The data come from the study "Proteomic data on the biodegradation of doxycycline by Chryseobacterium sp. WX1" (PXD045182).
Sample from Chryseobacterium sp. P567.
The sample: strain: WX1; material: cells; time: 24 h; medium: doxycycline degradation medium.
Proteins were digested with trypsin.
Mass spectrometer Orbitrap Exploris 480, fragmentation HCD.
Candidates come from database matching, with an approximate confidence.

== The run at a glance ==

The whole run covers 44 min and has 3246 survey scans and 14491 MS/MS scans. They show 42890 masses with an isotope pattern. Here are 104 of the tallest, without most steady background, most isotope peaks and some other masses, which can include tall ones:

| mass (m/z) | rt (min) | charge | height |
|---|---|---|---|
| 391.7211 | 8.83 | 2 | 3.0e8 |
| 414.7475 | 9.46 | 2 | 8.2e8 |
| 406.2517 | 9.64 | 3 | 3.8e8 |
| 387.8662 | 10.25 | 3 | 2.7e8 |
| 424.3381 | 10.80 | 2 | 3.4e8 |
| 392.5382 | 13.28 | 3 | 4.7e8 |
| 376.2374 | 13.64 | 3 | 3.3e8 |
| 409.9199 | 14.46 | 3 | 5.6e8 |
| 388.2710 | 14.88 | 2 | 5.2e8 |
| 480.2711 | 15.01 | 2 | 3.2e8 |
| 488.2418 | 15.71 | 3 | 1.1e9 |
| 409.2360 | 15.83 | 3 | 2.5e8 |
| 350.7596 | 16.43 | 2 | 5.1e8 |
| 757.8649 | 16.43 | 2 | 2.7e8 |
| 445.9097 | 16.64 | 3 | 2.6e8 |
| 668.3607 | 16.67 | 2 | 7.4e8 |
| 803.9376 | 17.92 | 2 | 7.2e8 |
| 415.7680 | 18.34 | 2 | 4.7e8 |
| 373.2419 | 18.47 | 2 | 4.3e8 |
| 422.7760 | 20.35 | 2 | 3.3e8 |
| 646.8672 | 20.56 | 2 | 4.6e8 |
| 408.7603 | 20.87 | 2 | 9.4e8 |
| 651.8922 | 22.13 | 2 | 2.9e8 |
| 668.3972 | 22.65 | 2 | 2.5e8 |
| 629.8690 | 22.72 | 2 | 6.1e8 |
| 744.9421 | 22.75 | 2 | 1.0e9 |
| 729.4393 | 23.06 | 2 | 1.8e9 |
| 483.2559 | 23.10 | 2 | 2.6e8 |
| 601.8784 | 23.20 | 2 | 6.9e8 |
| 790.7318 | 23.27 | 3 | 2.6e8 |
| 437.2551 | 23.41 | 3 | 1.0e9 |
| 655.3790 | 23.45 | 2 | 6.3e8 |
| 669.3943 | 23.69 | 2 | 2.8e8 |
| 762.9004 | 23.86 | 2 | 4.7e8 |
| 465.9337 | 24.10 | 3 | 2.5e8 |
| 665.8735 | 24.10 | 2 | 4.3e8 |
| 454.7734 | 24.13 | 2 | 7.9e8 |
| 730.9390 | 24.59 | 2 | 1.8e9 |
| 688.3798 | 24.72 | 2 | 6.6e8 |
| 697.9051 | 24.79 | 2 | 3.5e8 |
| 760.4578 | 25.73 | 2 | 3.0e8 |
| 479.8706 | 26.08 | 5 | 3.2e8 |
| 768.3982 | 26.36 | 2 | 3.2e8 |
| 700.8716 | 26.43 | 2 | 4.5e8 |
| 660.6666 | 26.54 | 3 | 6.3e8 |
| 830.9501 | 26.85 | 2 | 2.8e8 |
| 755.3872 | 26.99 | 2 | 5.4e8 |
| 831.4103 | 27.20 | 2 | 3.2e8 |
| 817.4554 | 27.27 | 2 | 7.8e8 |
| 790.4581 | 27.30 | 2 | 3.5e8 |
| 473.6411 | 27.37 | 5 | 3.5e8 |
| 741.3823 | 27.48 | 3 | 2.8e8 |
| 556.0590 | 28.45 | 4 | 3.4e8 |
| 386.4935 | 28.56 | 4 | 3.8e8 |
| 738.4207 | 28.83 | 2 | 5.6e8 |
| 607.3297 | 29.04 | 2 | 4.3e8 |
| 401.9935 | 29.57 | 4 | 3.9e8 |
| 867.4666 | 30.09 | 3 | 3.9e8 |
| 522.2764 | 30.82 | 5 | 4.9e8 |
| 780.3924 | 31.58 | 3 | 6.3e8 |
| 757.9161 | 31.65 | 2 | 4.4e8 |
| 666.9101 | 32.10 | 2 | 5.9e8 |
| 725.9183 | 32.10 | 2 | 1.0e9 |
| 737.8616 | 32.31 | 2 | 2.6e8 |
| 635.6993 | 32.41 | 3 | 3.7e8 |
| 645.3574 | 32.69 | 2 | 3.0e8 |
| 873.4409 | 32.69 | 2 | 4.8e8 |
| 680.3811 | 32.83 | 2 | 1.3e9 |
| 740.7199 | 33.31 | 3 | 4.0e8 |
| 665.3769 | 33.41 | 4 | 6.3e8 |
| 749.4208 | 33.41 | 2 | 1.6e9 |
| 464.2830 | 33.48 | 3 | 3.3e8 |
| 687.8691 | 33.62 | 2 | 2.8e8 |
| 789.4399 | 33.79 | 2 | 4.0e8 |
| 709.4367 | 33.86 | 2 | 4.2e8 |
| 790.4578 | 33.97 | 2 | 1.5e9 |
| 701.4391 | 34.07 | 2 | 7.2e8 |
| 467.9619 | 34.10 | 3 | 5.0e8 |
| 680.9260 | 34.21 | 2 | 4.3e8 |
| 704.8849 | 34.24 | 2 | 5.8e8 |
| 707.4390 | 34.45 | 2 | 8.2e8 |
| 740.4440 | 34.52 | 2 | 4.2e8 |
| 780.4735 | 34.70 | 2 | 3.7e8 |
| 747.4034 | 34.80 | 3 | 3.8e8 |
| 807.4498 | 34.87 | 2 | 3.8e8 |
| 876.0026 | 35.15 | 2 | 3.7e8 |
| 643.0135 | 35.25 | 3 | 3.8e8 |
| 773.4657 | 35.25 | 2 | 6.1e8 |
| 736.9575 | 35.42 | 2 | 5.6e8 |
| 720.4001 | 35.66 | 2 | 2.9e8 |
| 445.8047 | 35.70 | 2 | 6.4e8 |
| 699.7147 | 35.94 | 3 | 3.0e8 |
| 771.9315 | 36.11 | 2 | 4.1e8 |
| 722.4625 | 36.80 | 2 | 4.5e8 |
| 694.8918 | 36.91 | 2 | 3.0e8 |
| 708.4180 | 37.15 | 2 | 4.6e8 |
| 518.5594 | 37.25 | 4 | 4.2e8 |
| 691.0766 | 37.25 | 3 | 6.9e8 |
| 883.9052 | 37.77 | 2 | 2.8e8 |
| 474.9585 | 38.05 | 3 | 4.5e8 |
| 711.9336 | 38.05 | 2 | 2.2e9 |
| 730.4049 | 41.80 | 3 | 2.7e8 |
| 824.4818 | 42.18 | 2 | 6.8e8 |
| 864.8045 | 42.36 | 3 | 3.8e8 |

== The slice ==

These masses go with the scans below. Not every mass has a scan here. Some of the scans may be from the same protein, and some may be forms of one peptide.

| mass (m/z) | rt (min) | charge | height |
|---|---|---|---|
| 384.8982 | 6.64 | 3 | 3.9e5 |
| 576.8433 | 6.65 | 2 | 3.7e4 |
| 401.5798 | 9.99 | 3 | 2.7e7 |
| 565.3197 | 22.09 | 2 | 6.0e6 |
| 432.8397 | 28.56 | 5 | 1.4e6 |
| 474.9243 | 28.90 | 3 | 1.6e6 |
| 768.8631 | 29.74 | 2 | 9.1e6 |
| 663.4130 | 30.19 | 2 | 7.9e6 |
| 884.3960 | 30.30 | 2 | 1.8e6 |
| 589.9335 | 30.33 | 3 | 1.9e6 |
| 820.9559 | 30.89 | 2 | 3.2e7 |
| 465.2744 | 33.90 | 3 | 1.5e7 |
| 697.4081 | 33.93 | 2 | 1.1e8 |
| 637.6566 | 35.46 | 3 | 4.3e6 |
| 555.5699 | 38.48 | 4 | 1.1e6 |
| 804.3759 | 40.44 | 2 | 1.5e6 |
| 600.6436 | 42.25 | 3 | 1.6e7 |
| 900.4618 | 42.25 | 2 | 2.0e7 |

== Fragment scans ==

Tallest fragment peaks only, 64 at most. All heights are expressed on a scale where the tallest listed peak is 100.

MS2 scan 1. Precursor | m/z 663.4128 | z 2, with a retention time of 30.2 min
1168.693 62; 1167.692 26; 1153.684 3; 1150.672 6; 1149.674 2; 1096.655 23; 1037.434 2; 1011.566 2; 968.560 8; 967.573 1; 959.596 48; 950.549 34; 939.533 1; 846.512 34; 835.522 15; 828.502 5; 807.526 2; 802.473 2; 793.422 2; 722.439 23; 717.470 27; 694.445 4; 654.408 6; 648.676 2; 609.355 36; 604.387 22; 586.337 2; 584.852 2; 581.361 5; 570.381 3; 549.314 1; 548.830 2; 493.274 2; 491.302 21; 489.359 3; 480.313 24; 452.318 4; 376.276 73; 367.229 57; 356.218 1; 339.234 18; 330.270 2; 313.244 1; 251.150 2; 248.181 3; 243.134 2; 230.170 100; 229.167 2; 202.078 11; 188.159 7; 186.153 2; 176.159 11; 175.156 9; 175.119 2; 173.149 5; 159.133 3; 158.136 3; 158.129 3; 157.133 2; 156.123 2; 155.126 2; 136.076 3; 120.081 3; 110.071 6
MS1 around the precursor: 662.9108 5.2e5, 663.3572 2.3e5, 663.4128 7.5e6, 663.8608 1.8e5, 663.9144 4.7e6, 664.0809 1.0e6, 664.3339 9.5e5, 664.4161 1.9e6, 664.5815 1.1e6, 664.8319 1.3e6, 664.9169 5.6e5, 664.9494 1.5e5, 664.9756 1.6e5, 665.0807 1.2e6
Ions assigned: 376.276 (y1+ +K[TMT6plex]), 491.302 (y2+ +D), 604.387 (y3+ +L), 717.470 (y4+ +L), 846.512 (y5+ +E), 959.596 (y6+ +L), 367.229 (b1+ +[TMT6plex]-H), 480.313 (b2+ +L), 609.355 (b3+ +E), 722.439 (b4+ +L), 835.522 (b5+ +L), 950.549 (b6+ +D), 828.502 (y5-H2O+), 339.234 (a1+), 452.318 (a2+), 581.361 (a3+), 694.445 (a4+), 807.526 (a5+), 654.408 (parent-H2O++), 243.134 (internal LE), 356.218 (internal LEL), 110.071 (imm(H)), 230.170 (cleaved tag)
Sequence: [TMT6plex]-HLELLDK[TMT6plex]
ID confidence: confident
Source protein: ABC transporter ATP-binding protein (EU348_01355, A0A411DHP8, Chryseobacterium indologenes)

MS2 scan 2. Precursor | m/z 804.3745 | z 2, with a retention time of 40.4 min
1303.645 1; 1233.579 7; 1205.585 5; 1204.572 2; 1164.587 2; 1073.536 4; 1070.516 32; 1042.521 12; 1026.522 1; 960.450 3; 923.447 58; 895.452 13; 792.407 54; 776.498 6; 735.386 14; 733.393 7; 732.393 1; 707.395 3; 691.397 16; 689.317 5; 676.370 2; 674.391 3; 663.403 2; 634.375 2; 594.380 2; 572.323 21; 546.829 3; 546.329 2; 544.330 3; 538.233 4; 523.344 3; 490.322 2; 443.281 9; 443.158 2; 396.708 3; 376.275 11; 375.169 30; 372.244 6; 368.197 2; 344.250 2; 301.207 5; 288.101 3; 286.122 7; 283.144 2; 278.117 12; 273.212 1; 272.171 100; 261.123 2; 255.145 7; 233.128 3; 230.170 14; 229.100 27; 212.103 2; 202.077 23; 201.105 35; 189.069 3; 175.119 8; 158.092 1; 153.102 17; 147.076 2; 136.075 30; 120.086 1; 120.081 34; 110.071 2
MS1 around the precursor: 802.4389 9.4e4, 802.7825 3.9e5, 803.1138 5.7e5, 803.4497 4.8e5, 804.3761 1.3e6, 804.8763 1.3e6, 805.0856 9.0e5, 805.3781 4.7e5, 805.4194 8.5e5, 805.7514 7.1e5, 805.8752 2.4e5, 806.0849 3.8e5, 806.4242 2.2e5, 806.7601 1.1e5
Ions assigned: 147.076 (y2+ +GA), 278.117 (y3+ +M), 375.169 (y4+ +P), 538.233 (y5+ +Y), 301.207 (b1+ +[TMT6plex]-A), 372.244 (b2+ +A), 443.281 (b3+ +A), 572.323 (b4+ +E), 735.386 (b5+ +Y), 792.407 (b6+ +G), 923.447 (b7+ +M), 1070.516 (b8+ +F), 1233.579 (b9+ +Y), 273.212 (a1+), 344.250 (a2+), 544.330 (a4+), 707.395 (a5+), 895.452 (a7+), 1042.521 (a8+), 1205.585 (a9+), 189.069 (internal GM), 201.105 (internal PM-CO), 229.100 (internal PM), 233.128 (internal YP-CO), 261.123 (internal YP), 286.122 (internal PMG), 120.081 (imm(F)), 136.075 (imm(Y)), 230.170 (cleaved tag)
Sequence: [TMT6plex]-AAAEYGMFYPMGA
ID confidence: confident
Source protein: Pyridoxal phosphate-dependent aminotransferase family protein (EG352_03960, A0AAD0YU77, Chryseobacterium indologenes)

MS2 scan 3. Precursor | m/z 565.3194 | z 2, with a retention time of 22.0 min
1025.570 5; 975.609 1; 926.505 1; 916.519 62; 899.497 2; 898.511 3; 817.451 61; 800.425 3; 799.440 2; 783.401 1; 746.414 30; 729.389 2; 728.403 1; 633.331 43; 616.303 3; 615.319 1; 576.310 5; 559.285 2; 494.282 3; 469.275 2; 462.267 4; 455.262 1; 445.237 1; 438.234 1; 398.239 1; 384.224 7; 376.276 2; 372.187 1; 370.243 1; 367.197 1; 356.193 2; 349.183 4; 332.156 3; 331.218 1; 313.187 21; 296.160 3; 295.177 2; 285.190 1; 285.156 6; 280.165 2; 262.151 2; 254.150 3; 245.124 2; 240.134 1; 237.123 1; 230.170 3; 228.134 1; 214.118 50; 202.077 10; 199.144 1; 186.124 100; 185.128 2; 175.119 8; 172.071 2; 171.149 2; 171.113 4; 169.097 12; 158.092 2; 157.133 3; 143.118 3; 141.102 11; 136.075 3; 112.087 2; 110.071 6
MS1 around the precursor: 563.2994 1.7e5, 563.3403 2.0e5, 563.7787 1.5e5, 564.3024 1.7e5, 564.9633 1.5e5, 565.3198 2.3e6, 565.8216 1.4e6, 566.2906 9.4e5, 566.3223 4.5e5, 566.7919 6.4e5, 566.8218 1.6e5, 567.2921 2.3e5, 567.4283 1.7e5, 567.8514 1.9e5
Ions assigned: 175.119 (y1+ +R), 262.151 (y2+ +S), 349.183 (y3+ +S), 462.267 (y4+ +L), 576.310 (y5+ +N), 633.331 (y6+ +G), 746.414 (y7+ +I), 817.451 (y8+ +A), 916.519 (y9+ +V), 214.118 (b2+ +NV), 313.187 (b3+ +V), 384.224 (b4+ +A), 158.092 (y1-NH3+), 245.124 (y2-NH3+), 332.156 (y3-NH3+), 445.237 (y4-NH3+), 559.285 (y5-NH3+), 615.319 (y6-H2O+), 616.303 (y6-NH3+), 728.403 (y7-H2O+), 729.389 (y7-NH3+), 799.440 (y8-H2O+), 800.425 (y8-NH3+), 898.511 (y9-H2O+), 899.497 (y9-NH3+), 295.177 (b3-H2O+), 296.160 (b3-NH3+), 367.197 (b4-NH3+), 186.124 (a2+), 285.190 (a3+), 143.118 (internal VA-CO), 157.133 (internal AI-CO), 171.113 (internal VA), 171.149 (internal VV-CO), 172.071 (internal GN), 185.128 (internal AI), 199.144 (internal VV), 228.134 (internal NL), 285.156 (internal IGN), 356.193 (internal AIGN), 372.187 (internal GNLS), 398.239 (internal IGNL), 112.087 (imm(R-NH3))
Sequence: NVVAIGNLSSR
ID confidence: confident
Source protein: Glycosyltransferase (EU348_15770, A0A411DQD9, Chryseobacterium indologenes)

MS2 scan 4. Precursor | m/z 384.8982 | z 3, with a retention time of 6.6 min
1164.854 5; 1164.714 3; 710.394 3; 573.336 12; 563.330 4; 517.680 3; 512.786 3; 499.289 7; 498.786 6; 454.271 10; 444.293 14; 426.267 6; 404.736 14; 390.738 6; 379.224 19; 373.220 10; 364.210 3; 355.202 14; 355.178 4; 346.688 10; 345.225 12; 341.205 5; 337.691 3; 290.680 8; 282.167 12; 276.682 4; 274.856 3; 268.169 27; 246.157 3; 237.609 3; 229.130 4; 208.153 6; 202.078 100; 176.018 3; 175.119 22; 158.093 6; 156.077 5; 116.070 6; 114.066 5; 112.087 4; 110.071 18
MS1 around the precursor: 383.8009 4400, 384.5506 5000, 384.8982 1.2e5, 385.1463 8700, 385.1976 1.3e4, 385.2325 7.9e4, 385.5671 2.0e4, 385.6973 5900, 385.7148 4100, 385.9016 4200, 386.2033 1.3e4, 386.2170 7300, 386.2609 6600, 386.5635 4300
Ions assigned: 175.119 (y1+ +R), 246.157 (y2+ +A), 345.225 (y3+ +V), 444.293 (y4+ +V), 573.336 (y5+ +E), 710.394 (y6+ +H), 290.680 (b3++ +[TMT6plex]-RGH), 355.202 (b4++ +E), 404.736 (b5++ +V), 454.271 (b6++ +V), 158.093 (y1-NH3+), 229.130 (y2-NH3+), 426.267 (b2-NH3+), 563.330 (b3-NH3+), 282.167 (b3-NH3++), 346.688 (b4-NH3++), 379.224 (parent-NH3+++), 110.071 (imm(H)), 112.087 (imm(R-NH3))
Sequence: [TMT6plex]-RGHEVVAR
ID confidence: confident
Source protein: 4-hydroxy-tetrahydrodipicolinate reductase (dapB, A0A411DQU4, Chryseobacterium indologenes)

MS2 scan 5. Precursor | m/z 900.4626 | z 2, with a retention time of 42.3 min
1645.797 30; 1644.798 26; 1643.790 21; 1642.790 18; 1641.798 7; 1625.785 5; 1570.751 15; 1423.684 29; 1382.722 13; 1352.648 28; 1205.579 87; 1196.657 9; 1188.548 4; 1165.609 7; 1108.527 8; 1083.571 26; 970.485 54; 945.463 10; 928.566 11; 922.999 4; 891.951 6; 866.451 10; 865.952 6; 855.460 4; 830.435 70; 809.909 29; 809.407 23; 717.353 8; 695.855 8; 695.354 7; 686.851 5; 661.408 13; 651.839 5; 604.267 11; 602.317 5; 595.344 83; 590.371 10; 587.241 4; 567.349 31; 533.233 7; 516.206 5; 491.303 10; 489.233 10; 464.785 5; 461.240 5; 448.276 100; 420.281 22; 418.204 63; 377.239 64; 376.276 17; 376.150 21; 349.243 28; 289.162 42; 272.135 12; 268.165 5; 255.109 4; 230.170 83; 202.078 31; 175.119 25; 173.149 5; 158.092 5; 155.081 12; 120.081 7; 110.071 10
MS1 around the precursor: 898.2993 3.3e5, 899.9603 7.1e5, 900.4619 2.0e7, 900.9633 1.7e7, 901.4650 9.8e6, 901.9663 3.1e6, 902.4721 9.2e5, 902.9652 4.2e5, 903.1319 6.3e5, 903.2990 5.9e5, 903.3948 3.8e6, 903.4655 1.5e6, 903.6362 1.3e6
Ions assigned: 175.119 (y1+ +R), 289.162 (y2+ +N), 418.204 (y3+ +E), 533.233 (y4+ +D), 604.267 (y5+ +A), 717.353 (y6+ +I), 830.435 (y7+ +L), 945.463 (y8+ +D), 1108.527 (y9+ +Y), 1205.579 (y10+ +P), 1352.648 (y11+ +F), 1423.684 (y12+ +A), 377.239 (b1+ +[TMT6plex]-F), 448.276 (b2+ +A), 595.344 (b3+ +F), 855.460 (b5+ +PY), 970.485 (b6+ +D), 1083.571 (b7+ +L), 1196.657 (b8+ +I), 1382.722 (b10+ +AD), 158.092 (y1-NH3+), 272.135 (y2-NH3+), 516.206 (y4-NH3+), 587.241 (y5-NH3+), 1188.548 (y10-NH3+), 349.243 (a1+), 420.281 (a2+), 567.349 (a3+), 891.951 (parent-NH3++), 376.150 (internal PYD), 489.233 (internal PYDL), 602.317 (internal PYDLI), 120.081 (imm(F)), 230.170 (cleaved tag)
Sequence: [TMT6plex]-FAFPYDLIADENR
ID confidence: confident
Source protein: thioredoxin-dependent peroxiredoxin (EG352_15175, A0A5R9PVE1, Chryseobacterium indologenes)

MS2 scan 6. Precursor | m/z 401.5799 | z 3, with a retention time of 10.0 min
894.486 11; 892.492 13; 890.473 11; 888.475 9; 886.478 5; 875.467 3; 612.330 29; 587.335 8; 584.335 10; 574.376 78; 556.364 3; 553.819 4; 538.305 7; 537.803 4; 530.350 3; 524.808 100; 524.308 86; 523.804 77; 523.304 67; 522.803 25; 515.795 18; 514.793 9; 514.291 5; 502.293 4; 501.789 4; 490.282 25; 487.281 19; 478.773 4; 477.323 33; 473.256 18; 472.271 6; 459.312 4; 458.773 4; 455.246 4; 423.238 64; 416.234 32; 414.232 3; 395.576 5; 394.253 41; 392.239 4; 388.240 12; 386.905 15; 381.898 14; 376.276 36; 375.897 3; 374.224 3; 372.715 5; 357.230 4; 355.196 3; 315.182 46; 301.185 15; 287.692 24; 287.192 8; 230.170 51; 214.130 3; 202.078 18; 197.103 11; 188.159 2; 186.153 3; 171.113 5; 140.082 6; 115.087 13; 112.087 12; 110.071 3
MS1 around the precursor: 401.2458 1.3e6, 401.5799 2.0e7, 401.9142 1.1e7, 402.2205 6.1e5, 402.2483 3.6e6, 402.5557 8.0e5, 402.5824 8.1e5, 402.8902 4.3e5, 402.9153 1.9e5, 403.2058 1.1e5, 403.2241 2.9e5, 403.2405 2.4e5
Ions assigned: 376.276 (y1+ +K[TMT6plex]), 477.323 (y2+ +T), 574.376 (y3+ +P), 287.692 (y3++), 394.253 (y5++ +GR), 458.773 (y6++ +E), 287.192 (b1+ +[TMT6plex]-G), 416.234 (b2+ +E), 473.256 (b3+ +G), 315.182 (b4++ +R), 414.232 (b6++ +PT), 459.312 (y2-H2O+), 556.364 (y3-H2O+), 357.230 (y4-NH3++), 455.246 (b3-H2O+), 612.330 (b4-NH3+), 355.196 (b5-NH3++), 388.240 (a2+), 395.576 (parent-H2O+++), 112.087 (imm(R-NH3)), 230.170 (cleaved tag)
Sequence: [TMT6plex]-GEGRPTK[TMT6plex]
ID confidence: confident
Source protein: RNA-binding S4 domain-containing protein (EG352_19700, A0A1Z3W8D4, Chryseobacterium indologenes)

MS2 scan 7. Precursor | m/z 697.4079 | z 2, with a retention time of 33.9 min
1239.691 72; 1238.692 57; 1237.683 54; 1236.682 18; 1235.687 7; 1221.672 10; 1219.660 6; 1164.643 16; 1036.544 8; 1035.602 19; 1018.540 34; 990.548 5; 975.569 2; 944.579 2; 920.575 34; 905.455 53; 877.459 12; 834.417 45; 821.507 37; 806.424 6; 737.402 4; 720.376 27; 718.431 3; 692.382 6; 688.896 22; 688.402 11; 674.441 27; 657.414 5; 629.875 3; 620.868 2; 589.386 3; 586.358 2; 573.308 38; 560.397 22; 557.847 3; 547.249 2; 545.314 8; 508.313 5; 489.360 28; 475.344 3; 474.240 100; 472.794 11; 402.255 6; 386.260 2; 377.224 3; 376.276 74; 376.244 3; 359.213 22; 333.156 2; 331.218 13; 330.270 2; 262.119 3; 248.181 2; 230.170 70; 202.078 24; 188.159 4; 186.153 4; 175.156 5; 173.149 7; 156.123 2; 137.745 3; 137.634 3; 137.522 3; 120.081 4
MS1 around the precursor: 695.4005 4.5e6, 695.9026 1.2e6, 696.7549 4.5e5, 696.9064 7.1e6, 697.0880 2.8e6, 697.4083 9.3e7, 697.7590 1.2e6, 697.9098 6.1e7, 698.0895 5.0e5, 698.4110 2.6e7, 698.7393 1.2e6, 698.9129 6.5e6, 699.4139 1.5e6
Ions assigned: 376.276 (y1+ +K[TMT6plex]), 489.360 (y2+ +I), 560.397 (y3+ +A), 674.441 (y4+ +N), 821.507 (y5+ +F), 920.575 (y6+ +V), 1035.602 (y7+ +D), 359.213 (b1+ +[TMT6plex]-E), 474.240 (b2+ +D), 573.308 (b3+ +V), 720.376 (b4+ +F), 834.417 (b5+ +N), 905.455 (b6+ +A), 1018.540 (b7+ +I), 657.414 (y4-NH3+), 331.218 (a1+), 545.314 (a3+), 692.382 (a4+), 806.424 (a5+), 877.459 (a6+), 990.548 (a7+), 688.402 (parent-H2O++), 688.896 (parent-NH3++), 262.119 (internal FN), 333.156 (internal FNA), 120.081 (imm(F)), 230.170 (cleaved tag)
Sequence: [TMT6plex]-EDVFNAIK[TMT6plex]
ID confidence: confident
Source protein: DUF1572 domain-containing protein (EU348_01275, A0A411DHK4, Chryseobacterium indologenes)

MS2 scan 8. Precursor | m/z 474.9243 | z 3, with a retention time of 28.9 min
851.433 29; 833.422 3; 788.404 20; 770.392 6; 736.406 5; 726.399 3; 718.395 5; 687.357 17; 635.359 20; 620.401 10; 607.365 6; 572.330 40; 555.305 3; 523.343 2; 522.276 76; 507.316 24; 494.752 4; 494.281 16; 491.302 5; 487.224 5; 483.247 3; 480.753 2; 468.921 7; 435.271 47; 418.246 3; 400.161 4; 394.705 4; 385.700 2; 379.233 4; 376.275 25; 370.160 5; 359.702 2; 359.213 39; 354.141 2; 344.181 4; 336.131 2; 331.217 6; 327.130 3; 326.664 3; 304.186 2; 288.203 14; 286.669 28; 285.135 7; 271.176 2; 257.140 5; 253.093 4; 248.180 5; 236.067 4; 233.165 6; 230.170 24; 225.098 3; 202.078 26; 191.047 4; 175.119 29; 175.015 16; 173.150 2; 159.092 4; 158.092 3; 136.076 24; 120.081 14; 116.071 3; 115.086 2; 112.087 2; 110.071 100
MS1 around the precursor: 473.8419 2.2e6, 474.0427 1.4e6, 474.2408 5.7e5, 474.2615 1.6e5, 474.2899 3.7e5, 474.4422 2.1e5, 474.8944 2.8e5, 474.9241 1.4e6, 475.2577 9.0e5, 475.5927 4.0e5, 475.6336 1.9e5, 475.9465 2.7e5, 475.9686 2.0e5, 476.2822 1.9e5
Ions assigned: 175.119 (y1+ +R), 288.203 (y2+ +I), 435.271 (y3+ +F), 572.330 (y4+ +H), 286.669 (y4++), 687.357 (y5+ +D), 344.181 (y5++), 788.404 (y6+ +T), 394.705 (y6++), 359.213 (b1+ +[TMT6plex]-E), 522.276 (b2+ +Y), 635.359 (b3+ +I), 736.406 (b4+ +T), 851.433 (b5+ +D), 494.752 (b6++ +H), 158.092 (y1-NH3+), 271.176 (y2-NH3+), 418.246 (y3-NH3+), 555.305 (y4-NH3+), 770.392 (y6-H2O+), 385.700 (y6-H2O++), 718.395 (b4-H2O+), 833.422 (b5-H2O+), 331.217 (a1+), 494.281 (a2+), 607.365 (a3+), 468.921 (parent-H2O+++), 225.098 (internal DH-CO), 253.093 (internal DH), 257.140 (internal HF-CO), 285.135 (internal HF), 336.131 (internal TDH-H2O), 354.141 (internal TDH), 400.161 (internal DHF), 110.071 (imm(H)), 112.087 (imm(R-NH3)), 120.081 (imm(F)), 136.076 (imm(Y)), 230.170 (cleaved tag)
Sequence: [TMT6plex]-EYITDHFIR
ID confidence: confident
Source protein: Siderophore-interacting protein (EG352_00065, A0AAD1DY80, Chryseobacterium indologenes)

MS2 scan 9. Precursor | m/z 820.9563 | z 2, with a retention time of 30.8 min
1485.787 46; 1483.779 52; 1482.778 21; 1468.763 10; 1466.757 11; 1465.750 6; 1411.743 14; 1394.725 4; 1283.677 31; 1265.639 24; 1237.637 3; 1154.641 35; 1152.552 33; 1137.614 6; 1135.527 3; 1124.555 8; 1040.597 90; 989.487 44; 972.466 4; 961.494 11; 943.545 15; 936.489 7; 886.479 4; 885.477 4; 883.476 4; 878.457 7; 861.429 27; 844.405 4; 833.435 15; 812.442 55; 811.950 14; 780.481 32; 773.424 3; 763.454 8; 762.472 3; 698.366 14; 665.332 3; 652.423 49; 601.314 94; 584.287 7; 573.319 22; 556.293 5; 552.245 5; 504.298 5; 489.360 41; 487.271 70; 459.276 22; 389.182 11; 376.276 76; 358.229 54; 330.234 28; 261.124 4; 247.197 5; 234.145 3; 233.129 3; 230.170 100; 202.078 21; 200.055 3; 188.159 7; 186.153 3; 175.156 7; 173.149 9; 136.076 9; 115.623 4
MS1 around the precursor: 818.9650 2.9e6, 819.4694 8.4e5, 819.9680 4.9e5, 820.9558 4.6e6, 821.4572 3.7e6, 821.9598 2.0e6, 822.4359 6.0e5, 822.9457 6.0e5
Ions assigned: 376.276 (y1+ +K[TMT6plex]), 489.360 (y2+ +L), 652.423 (y3+ +Y), 780.481 (y4+ +Q), 943.545 (y5+ +Y), 1040.597 (y6+ +P), 1154.641 (y7+ +N), 1283.677 (y8+ +E), 358.229 (b1+ +[TMT6plex]-Q), 487.271 (b2+ +E), 601.314 (b3+ +N), 698.366 (b4+ +P), 861.429 (b5+ +Y), 989.487 (b6+ +Q), 1152.552 (b7+ +Y), 1265.639 (b8+ +L), 762.472 (y4-H2O+), 763.454 (y4-NH3+), 1137.614 (y7-NH3+), 584.287 (b3-NH3+), 844.405 (b5-NH3+), 972.466 (b6-NH3+), 1135.527 (b7-NH3+), 330.234 (a1+), 459.276 (a2+), 573.319 (a3+), 833.435 (a5+), 961.494 (a6+), 1124.555 (a7+), 1237.637 (a8+), 811.950 (parent-H2O++), 812.442 (parent-NH3++), 233.129 (internal PY-CO), 261.124 (internal PY), 389.182 (internal PYQ), 552.245 (internal PYQY), 665.332 (internal PYQYL), 136.076 (imm(Y)), 230.170 (cleaved tag)
Sequence: [TMT6plex]-QENPYQYLK[TMT6plex]
ID confidence: confident
Source protein: Glycosyltransferase (EU348_15770, A0A411DQD9, Chryseobacterium indologenes)

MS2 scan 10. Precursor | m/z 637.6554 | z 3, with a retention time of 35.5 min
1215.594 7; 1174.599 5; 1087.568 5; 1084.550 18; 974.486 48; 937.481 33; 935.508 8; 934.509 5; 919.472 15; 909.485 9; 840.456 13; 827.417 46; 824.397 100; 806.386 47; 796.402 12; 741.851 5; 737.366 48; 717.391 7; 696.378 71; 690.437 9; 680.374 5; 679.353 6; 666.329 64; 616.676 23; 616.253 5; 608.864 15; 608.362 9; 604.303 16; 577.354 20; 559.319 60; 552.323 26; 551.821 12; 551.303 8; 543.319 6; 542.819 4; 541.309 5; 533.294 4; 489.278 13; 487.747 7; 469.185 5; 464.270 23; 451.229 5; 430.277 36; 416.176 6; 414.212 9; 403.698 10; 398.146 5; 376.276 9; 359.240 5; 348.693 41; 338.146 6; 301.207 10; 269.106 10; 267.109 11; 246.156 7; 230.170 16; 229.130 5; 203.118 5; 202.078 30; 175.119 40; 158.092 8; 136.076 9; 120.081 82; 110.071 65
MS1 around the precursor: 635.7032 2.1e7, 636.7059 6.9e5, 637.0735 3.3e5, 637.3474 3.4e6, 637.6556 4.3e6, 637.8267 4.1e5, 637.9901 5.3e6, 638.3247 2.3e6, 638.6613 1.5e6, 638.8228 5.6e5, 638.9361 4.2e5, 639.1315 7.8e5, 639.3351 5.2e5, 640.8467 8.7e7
Ions assigned: 175.119 (y1+ +R), 246.156 (y2+ +A), 359.240 (y3+ +I), 430.277 (y4+ +A), 559.319 (y5+ +E), 696.378 (y6+ +H), 348.693 (y6++), 827.417 (y7+ +M), 414.212 (y7++), 974.486 (y8+ +F), 487.747 (y8++), 1087.568 (y9+ +I), 1174.599 (y10+ +S), 301.207 (b1+ +[TMT6plex]-A), 464.270 (b2+ +Y), 551.303 (b3+ +S), 666.329 (b4+ +D), 737.366 (b5+ +A), 824.397 (b6+ +S), 937.481 (b7+ +I), 1084.550 (b8+ +F), 1215.594 (b9+ +M), 158.092 (y1-NH3+), 229.130 (y2-NH3+), 541.309 (y5-H2O+), 679.353 (y6-NH3+), 533.294 (b3-H2O+), 806.386 (b6-H2O+), 919.472 (b7-H2O+), 796.402 (a6+), 909.485 (a7+), 267.109 (internal HE), 269.106 (internal MH), 338.146 (internal HEA), 398.146 (internal MHE), 416.176 (internal FMH), 451.229 (internal HEAI), 469.185 (internal MHEA), 110.071 (imm(H)), 120.081 (imm(F)), 136.076 (imm(Y)), 230.170 (cleaved tag)
Sequence: [TMT6plex]-AYSDASIFMHEAIAR
ID confidence: probable
Source protein: MarR family transcriptional regulator (EU348_11520, A0A411DN37, Chryseobacterium indologenes)

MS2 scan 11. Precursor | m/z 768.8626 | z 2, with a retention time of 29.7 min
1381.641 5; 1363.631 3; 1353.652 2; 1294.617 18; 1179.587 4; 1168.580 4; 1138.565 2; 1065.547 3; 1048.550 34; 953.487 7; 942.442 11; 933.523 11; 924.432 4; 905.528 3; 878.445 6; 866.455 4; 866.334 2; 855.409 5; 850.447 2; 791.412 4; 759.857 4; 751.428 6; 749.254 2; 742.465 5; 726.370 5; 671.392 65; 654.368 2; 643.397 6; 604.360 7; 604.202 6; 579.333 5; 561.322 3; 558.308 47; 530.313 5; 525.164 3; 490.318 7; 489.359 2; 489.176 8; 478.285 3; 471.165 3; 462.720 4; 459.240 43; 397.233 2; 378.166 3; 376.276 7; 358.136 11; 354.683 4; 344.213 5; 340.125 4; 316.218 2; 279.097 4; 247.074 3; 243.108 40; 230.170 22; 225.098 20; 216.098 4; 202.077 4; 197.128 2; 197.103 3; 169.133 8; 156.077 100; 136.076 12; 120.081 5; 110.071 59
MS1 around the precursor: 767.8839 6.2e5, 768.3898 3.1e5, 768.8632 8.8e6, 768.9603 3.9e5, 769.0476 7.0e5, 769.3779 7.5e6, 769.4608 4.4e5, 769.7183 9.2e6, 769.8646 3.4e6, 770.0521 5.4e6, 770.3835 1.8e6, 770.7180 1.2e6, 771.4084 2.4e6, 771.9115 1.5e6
Ions assigned: 156.077 (y1+ +H), 243.108 (y2+ +S), 358.136 (y3+ +D), 489.176 (y4+ +M), 604.202 (y5+ +D), 866.334 (y7+ +VY), 344.213 (b1+ +[TMT6plex]-N), 459.240 (b2+ +D), 558.308 (b3+ +V), 671.392 (b4+ +I), 933.523 (b6+ +VY), 1048.550 (b7+ +D), 1179.587 (b8+ +M), 1294.617 (b9+ +D), 1381.641 (b10+ +S), 225.098 (y2-H2O+), 340.125 (y3-H2O+), 471.165 (y4-H2O+), 749.254 (y6-H2O+), 654.368 (b4-NH3+), 1363.631 (b10-H2O+), 316.218 (a1+), 530.313 (a3+), 643.397 (a4+), 905.528 (a6+), 1353.652 (a10+), 759.857 (parent-H2O++), 247.074 (internal DM), 279.097 (internal YD), 378.166 (internal VYD), 525.164 (internal YDMD), 110.071 (imm(H)), 136.076 (imm(Y)), 230.170 (cleaved tag)
Sequence: [TMT6plex]-NDVIVYDMDSH
ID confidence: confident
Source protein: Pyridoxal phosphate-dependent aminotransferase family protein (EG352_03960, A0AAD0YU77, Chryseobacterium indologenes)

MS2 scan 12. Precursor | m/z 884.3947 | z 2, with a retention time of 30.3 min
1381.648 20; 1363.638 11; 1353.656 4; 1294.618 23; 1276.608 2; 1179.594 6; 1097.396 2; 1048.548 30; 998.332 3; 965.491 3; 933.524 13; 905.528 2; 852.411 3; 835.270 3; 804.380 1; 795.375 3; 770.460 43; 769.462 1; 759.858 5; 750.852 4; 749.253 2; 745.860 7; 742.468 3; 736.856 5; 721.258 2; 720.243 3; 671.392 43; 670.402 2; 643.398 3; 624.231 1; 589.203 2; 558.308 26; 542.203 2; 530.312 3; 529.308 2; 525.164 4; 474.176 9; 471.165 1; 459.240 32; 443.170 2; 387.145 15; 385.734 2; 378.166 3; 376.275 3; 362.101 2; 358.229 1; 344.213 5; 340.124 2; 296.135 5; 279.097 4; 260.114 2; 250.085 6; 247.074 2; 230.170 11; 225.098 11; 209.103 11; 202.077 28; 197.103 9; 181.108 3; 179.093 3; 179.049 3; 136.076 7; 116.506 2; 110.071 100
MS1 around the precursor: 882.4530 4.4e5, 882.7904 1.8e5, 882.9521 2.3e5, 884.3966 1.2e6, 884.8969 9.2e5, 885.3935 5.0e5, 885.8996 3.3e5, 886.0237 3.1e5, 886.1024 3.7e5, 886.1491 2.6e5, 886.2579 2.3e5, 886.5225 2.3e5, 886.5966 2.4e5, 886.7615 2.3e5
Compared with scan 11, this peptide measures about 231.06 Da heavier. Recurring here: that scan's b2+, b3+, b4+, b6+, b7+, b8+, b9+ and b10+. Shifted by that mass: scan 11's y1+ to 387.145 (y3+ here), y2+ to 474.176 (y4+ here), y3+ to 589.203 (y5+ here), y4+ to 720.243 (y6+ here), y5+ to 835.270 (y7+ here).
Ions assigned: 179.049 (y1+ +C[Carbamidomethyl]), 250.085 (y2+ +A), 387.145 (y3+ +H), 474.176 (y4+ +S), 589.203 (y5+ +D), 720.243 (y6+ +M), 835.270 (y7+ +D), 998.332 (y8+ +Y), 1097.396 (y9+ +V), 344.213 (b1+ +[TMT6plex]-N), 459.240 (b2+ +D), 558.308 (b3+ +V), 671.392 (b4+ +I), 770.460 (b5+ +V), 933.524 (b6+ +Y), 1048.548 (b7+ +D), 1179.594 (b8+ +M), 1294.618 (b9+ +D), 1381.648 (b10+ +S), 759.858 (b11++ +H), 795.375 (b12++ +A), 1276.608 (b9-H2O+), 1363.638 (b10-H2O+), 750.852 (b11-H2O++), 530.312 (a3+), 643.398 (a4+), 742.468 (a5+), 905.528 (a6+), 1353.656 (a10+), 181.108 (internal HA-CO), 197.103 (internal SH-CO), 209.103 (internal HA), 225.098 (internal SH), 247.074 (internal DM), 279.097 (internal YD), 296.135 (internal SHA), 340.124 (internal DSH), 362.101 (internal DMD), 378.166 (internal VYD), 471.165 (internal MDSH), 525.164 (internal YDMD), 110.071 (imm(H)), 136.076 (imm(Y)), 230.170 (cleaved tag)
Sequence: [TMT6plex]-NDVIVYDMDSHAC[Carbamidomethyl]
ID confidence: confident
Source protein: Pyridoxal phosphate-dependent aminotransferase family protein (EG352_03960, A0AAD0YU77, Chryseobacterium indologenes)

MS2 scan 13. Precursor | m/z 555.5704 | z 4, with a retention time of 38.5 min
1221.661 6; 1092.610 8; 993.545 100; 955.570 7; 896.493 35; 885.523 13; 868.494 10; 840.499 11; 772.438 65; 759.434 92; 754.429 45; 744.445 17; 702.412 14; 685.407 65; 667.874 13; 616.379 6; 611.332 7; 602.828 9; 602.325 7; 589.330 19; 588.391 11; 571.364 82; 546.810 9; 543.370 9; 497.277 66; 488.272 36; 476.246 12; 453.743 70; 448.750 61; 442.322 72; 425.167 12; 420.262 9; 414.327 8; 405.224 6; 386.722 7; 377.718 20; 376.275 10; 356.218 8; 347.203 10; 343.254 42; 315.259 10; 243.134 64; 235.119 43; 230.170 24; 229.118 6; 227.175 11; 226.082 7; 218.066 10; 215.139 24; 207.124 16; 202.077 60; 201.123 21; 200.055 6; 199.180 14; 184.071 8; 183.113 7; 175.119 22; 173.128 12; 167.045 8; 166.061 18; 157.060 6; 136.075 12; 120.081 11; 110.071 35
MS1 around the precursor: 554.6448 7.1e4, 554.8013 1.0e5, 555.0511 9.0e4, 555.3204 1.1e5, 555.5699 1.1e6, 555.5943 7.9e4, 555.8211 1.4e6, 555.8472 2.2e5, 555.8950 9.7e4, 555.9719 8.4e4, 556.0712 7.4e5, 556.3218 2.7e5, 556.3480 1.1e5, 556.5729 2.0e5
Ions assigned: 175.119 (y1+ +R), 347.203 (y3+ +TA), 476.246 (y4+ +E), 589.330 (y5+ +I), 702.412 (y6+ +L), 759.434 (y7+ +G), 896.493 (y8+ +H), 448.750 (y8++), 993.545 (y9+ +P), 497.277 (y9++), 1092.610 (y10+ +V), 546.810 (y10++), 1221.661 (y11+ +E), 611.332 (y11++), 667.874 (y12++ +I), 343.254 (b1+ +[TMT6plex]-L), 442.322 (b2+ +V), 571.364 (b3+ +E), 685.407 (b4+ +N), 772.438 (b5+ +S), 885.523 (b6+ +L), 488.272 (y9-H2O++), 602.325 (y11-H2O++), 754.429 (b5-H2O+), 868.494 (b6-NH3+), 315.259 (a1+), 414.327 (a2+), 543.370 (a3+), 744.445 (a5+), 173.128 (internal SL-CO), 183.113 (internal SL-H2O), 199.180 (internal LI-CO), 201.123 (internal SL), 207.124 (internal PH-CO), 215.139 (internal IE-CO), 227.175 (internal LI), 229.118 (internal VE), 235.119 (internal PH), 243.134 (internal IE), 356.218 (internal LIE), 405.224 (internal PHGL), 110.071 (imm(H)), 230.170 (cleaved tag), 602.828 (y11-H2O++ iso1)
Sequence: [TMT6plex]-LVENSLIEVPHGLIETAR
ID confidence: likely
Lower-ranked matches: [TMT6plex]-LVENSLLEVPHGLIETAR, unlikely
Source protein: D-methionine transport system permease protein MetI (metI, A0A411DKL2, Chryseobacterium indologenes)

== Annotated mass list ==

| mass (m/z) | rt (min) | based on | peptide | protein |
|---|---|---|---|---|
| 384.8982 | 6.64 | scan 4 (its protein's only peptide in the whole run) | [TMT6plex]-RGHEVVAR | dapB (rests on one peptide) |
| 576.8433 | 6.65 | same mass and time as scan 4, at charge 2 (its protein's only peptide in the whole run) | [TMT6plex]-RGHEVVAR | dapB (rests on one peptide) |
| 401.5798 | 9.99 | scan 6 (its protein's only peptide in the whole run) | [TMT6plex]-GEGRPTK[TMT6plex] | RNA-binding S4 domain-containing protein (A0A1Z3W8D4) (rests on one peptide) |
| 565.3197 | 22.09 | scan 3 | NVVAIGNLSSR | Glycosyltransferase (A0A411DQD9) |
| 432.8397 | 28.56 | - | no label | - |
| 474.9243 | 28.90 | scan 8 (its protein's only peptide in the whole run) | [TMT6plex]-EYITDHFIR | Siderophore-interacting protein (A0AAD1DY80) (rests on one peptide) |
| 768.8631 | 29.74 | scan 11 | [TMT6plex]-NDVIVYDMDSH | Pyridoxal phosphate-dependent aminotransferase family protein (A0AAD0YU77) |
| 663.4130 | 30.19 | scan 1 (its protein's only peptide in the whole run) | [TMT6plex]-HLELLDK[TMT6plex] | ABC transporter ATP-binding protein (A0A411DHP8) (rests on one peptide) |
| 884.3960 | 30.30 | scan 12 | [TMT6plex]-NDVIVYDMDSHAC[Carbamidomethyl] | Pyridoxal phosphate-dependent aminotransferase family protein (A0AAD0YU77) |
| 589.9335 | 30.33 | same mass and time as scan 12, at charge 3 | [TMT6plex]-NDVIVYDMDSHAC[Carbamidomethyl] | Pyridoxal phosphate-dependent aminotransferase family protein (A0AAD0YU77) |
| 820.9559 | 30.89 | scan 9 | [TMT6plex]-QENPYQYLK[TMT6plex] | Glycosyltransferase (A0A411DQD9) |
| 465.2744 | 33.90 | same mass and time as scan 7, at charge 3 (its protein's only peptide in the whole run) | [TMT6plex]-EDVFNAIK[TMT6plex] | DUF1572 domain-containing protein (A0A411DHK4) (rests on one peptide) |
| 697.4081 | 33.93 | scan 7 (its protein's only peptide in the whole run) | [TMT6plex]-EDVFNAIK[TMT6plex] | DUF1572 domain-containing protein (A0A411DHK4) (rests on one peptide) |
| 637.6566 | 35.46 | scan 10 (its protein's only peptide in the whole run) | [TMT6plex]-AYSDASIFMHEAIAR | MarR family transcriptional regulator (A0A411DN37) (rests on one peptide) |
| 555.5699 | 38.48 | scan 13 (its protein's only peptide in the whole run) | [TMT6plex]-LVENSLIEVPHGLIETAR (I or L uncertain) | metI (rests on one peptide) |
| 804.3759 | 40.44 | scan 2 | [TMT6plex]-AAAEYGMFYPMGA | Pyridoxal phosphate-dependent aminotransferase family protein (A0AAD0YU77) |
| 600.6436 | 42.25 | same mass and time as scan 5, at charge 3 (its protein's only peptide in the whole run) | [TMT6plex]-FAFPYDLIADENR | thioredoxin-dependent peroxiredoxin (A0A5R9PVE1) (rests on one peptide) |
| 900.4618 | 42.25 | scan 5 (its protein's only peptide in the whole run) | [TMT6plex]-FAFPYDLIADENR | thioredoxin-dependent peroxiredoxin (A0A5R9PVE1) (rests on one peptide) |

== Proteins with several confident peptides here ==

- Scans 2, 11 and 12: 3 peptides of Pyridoxal phosphate-dependent aminotransferase family protein (EG352_03960, A0AAD0YU77, Chryseobacterium indologenes). These scans cover residues 70-82 and 129-141 of its 424 residues.
- Scans 3 and 9: 2 peptides of Glycosyltransferase (EU348_15770, A0A411DQD9, Chryseobacterium indologenes). These scans cover residues 190-200 and 250-258 of its 360 residues.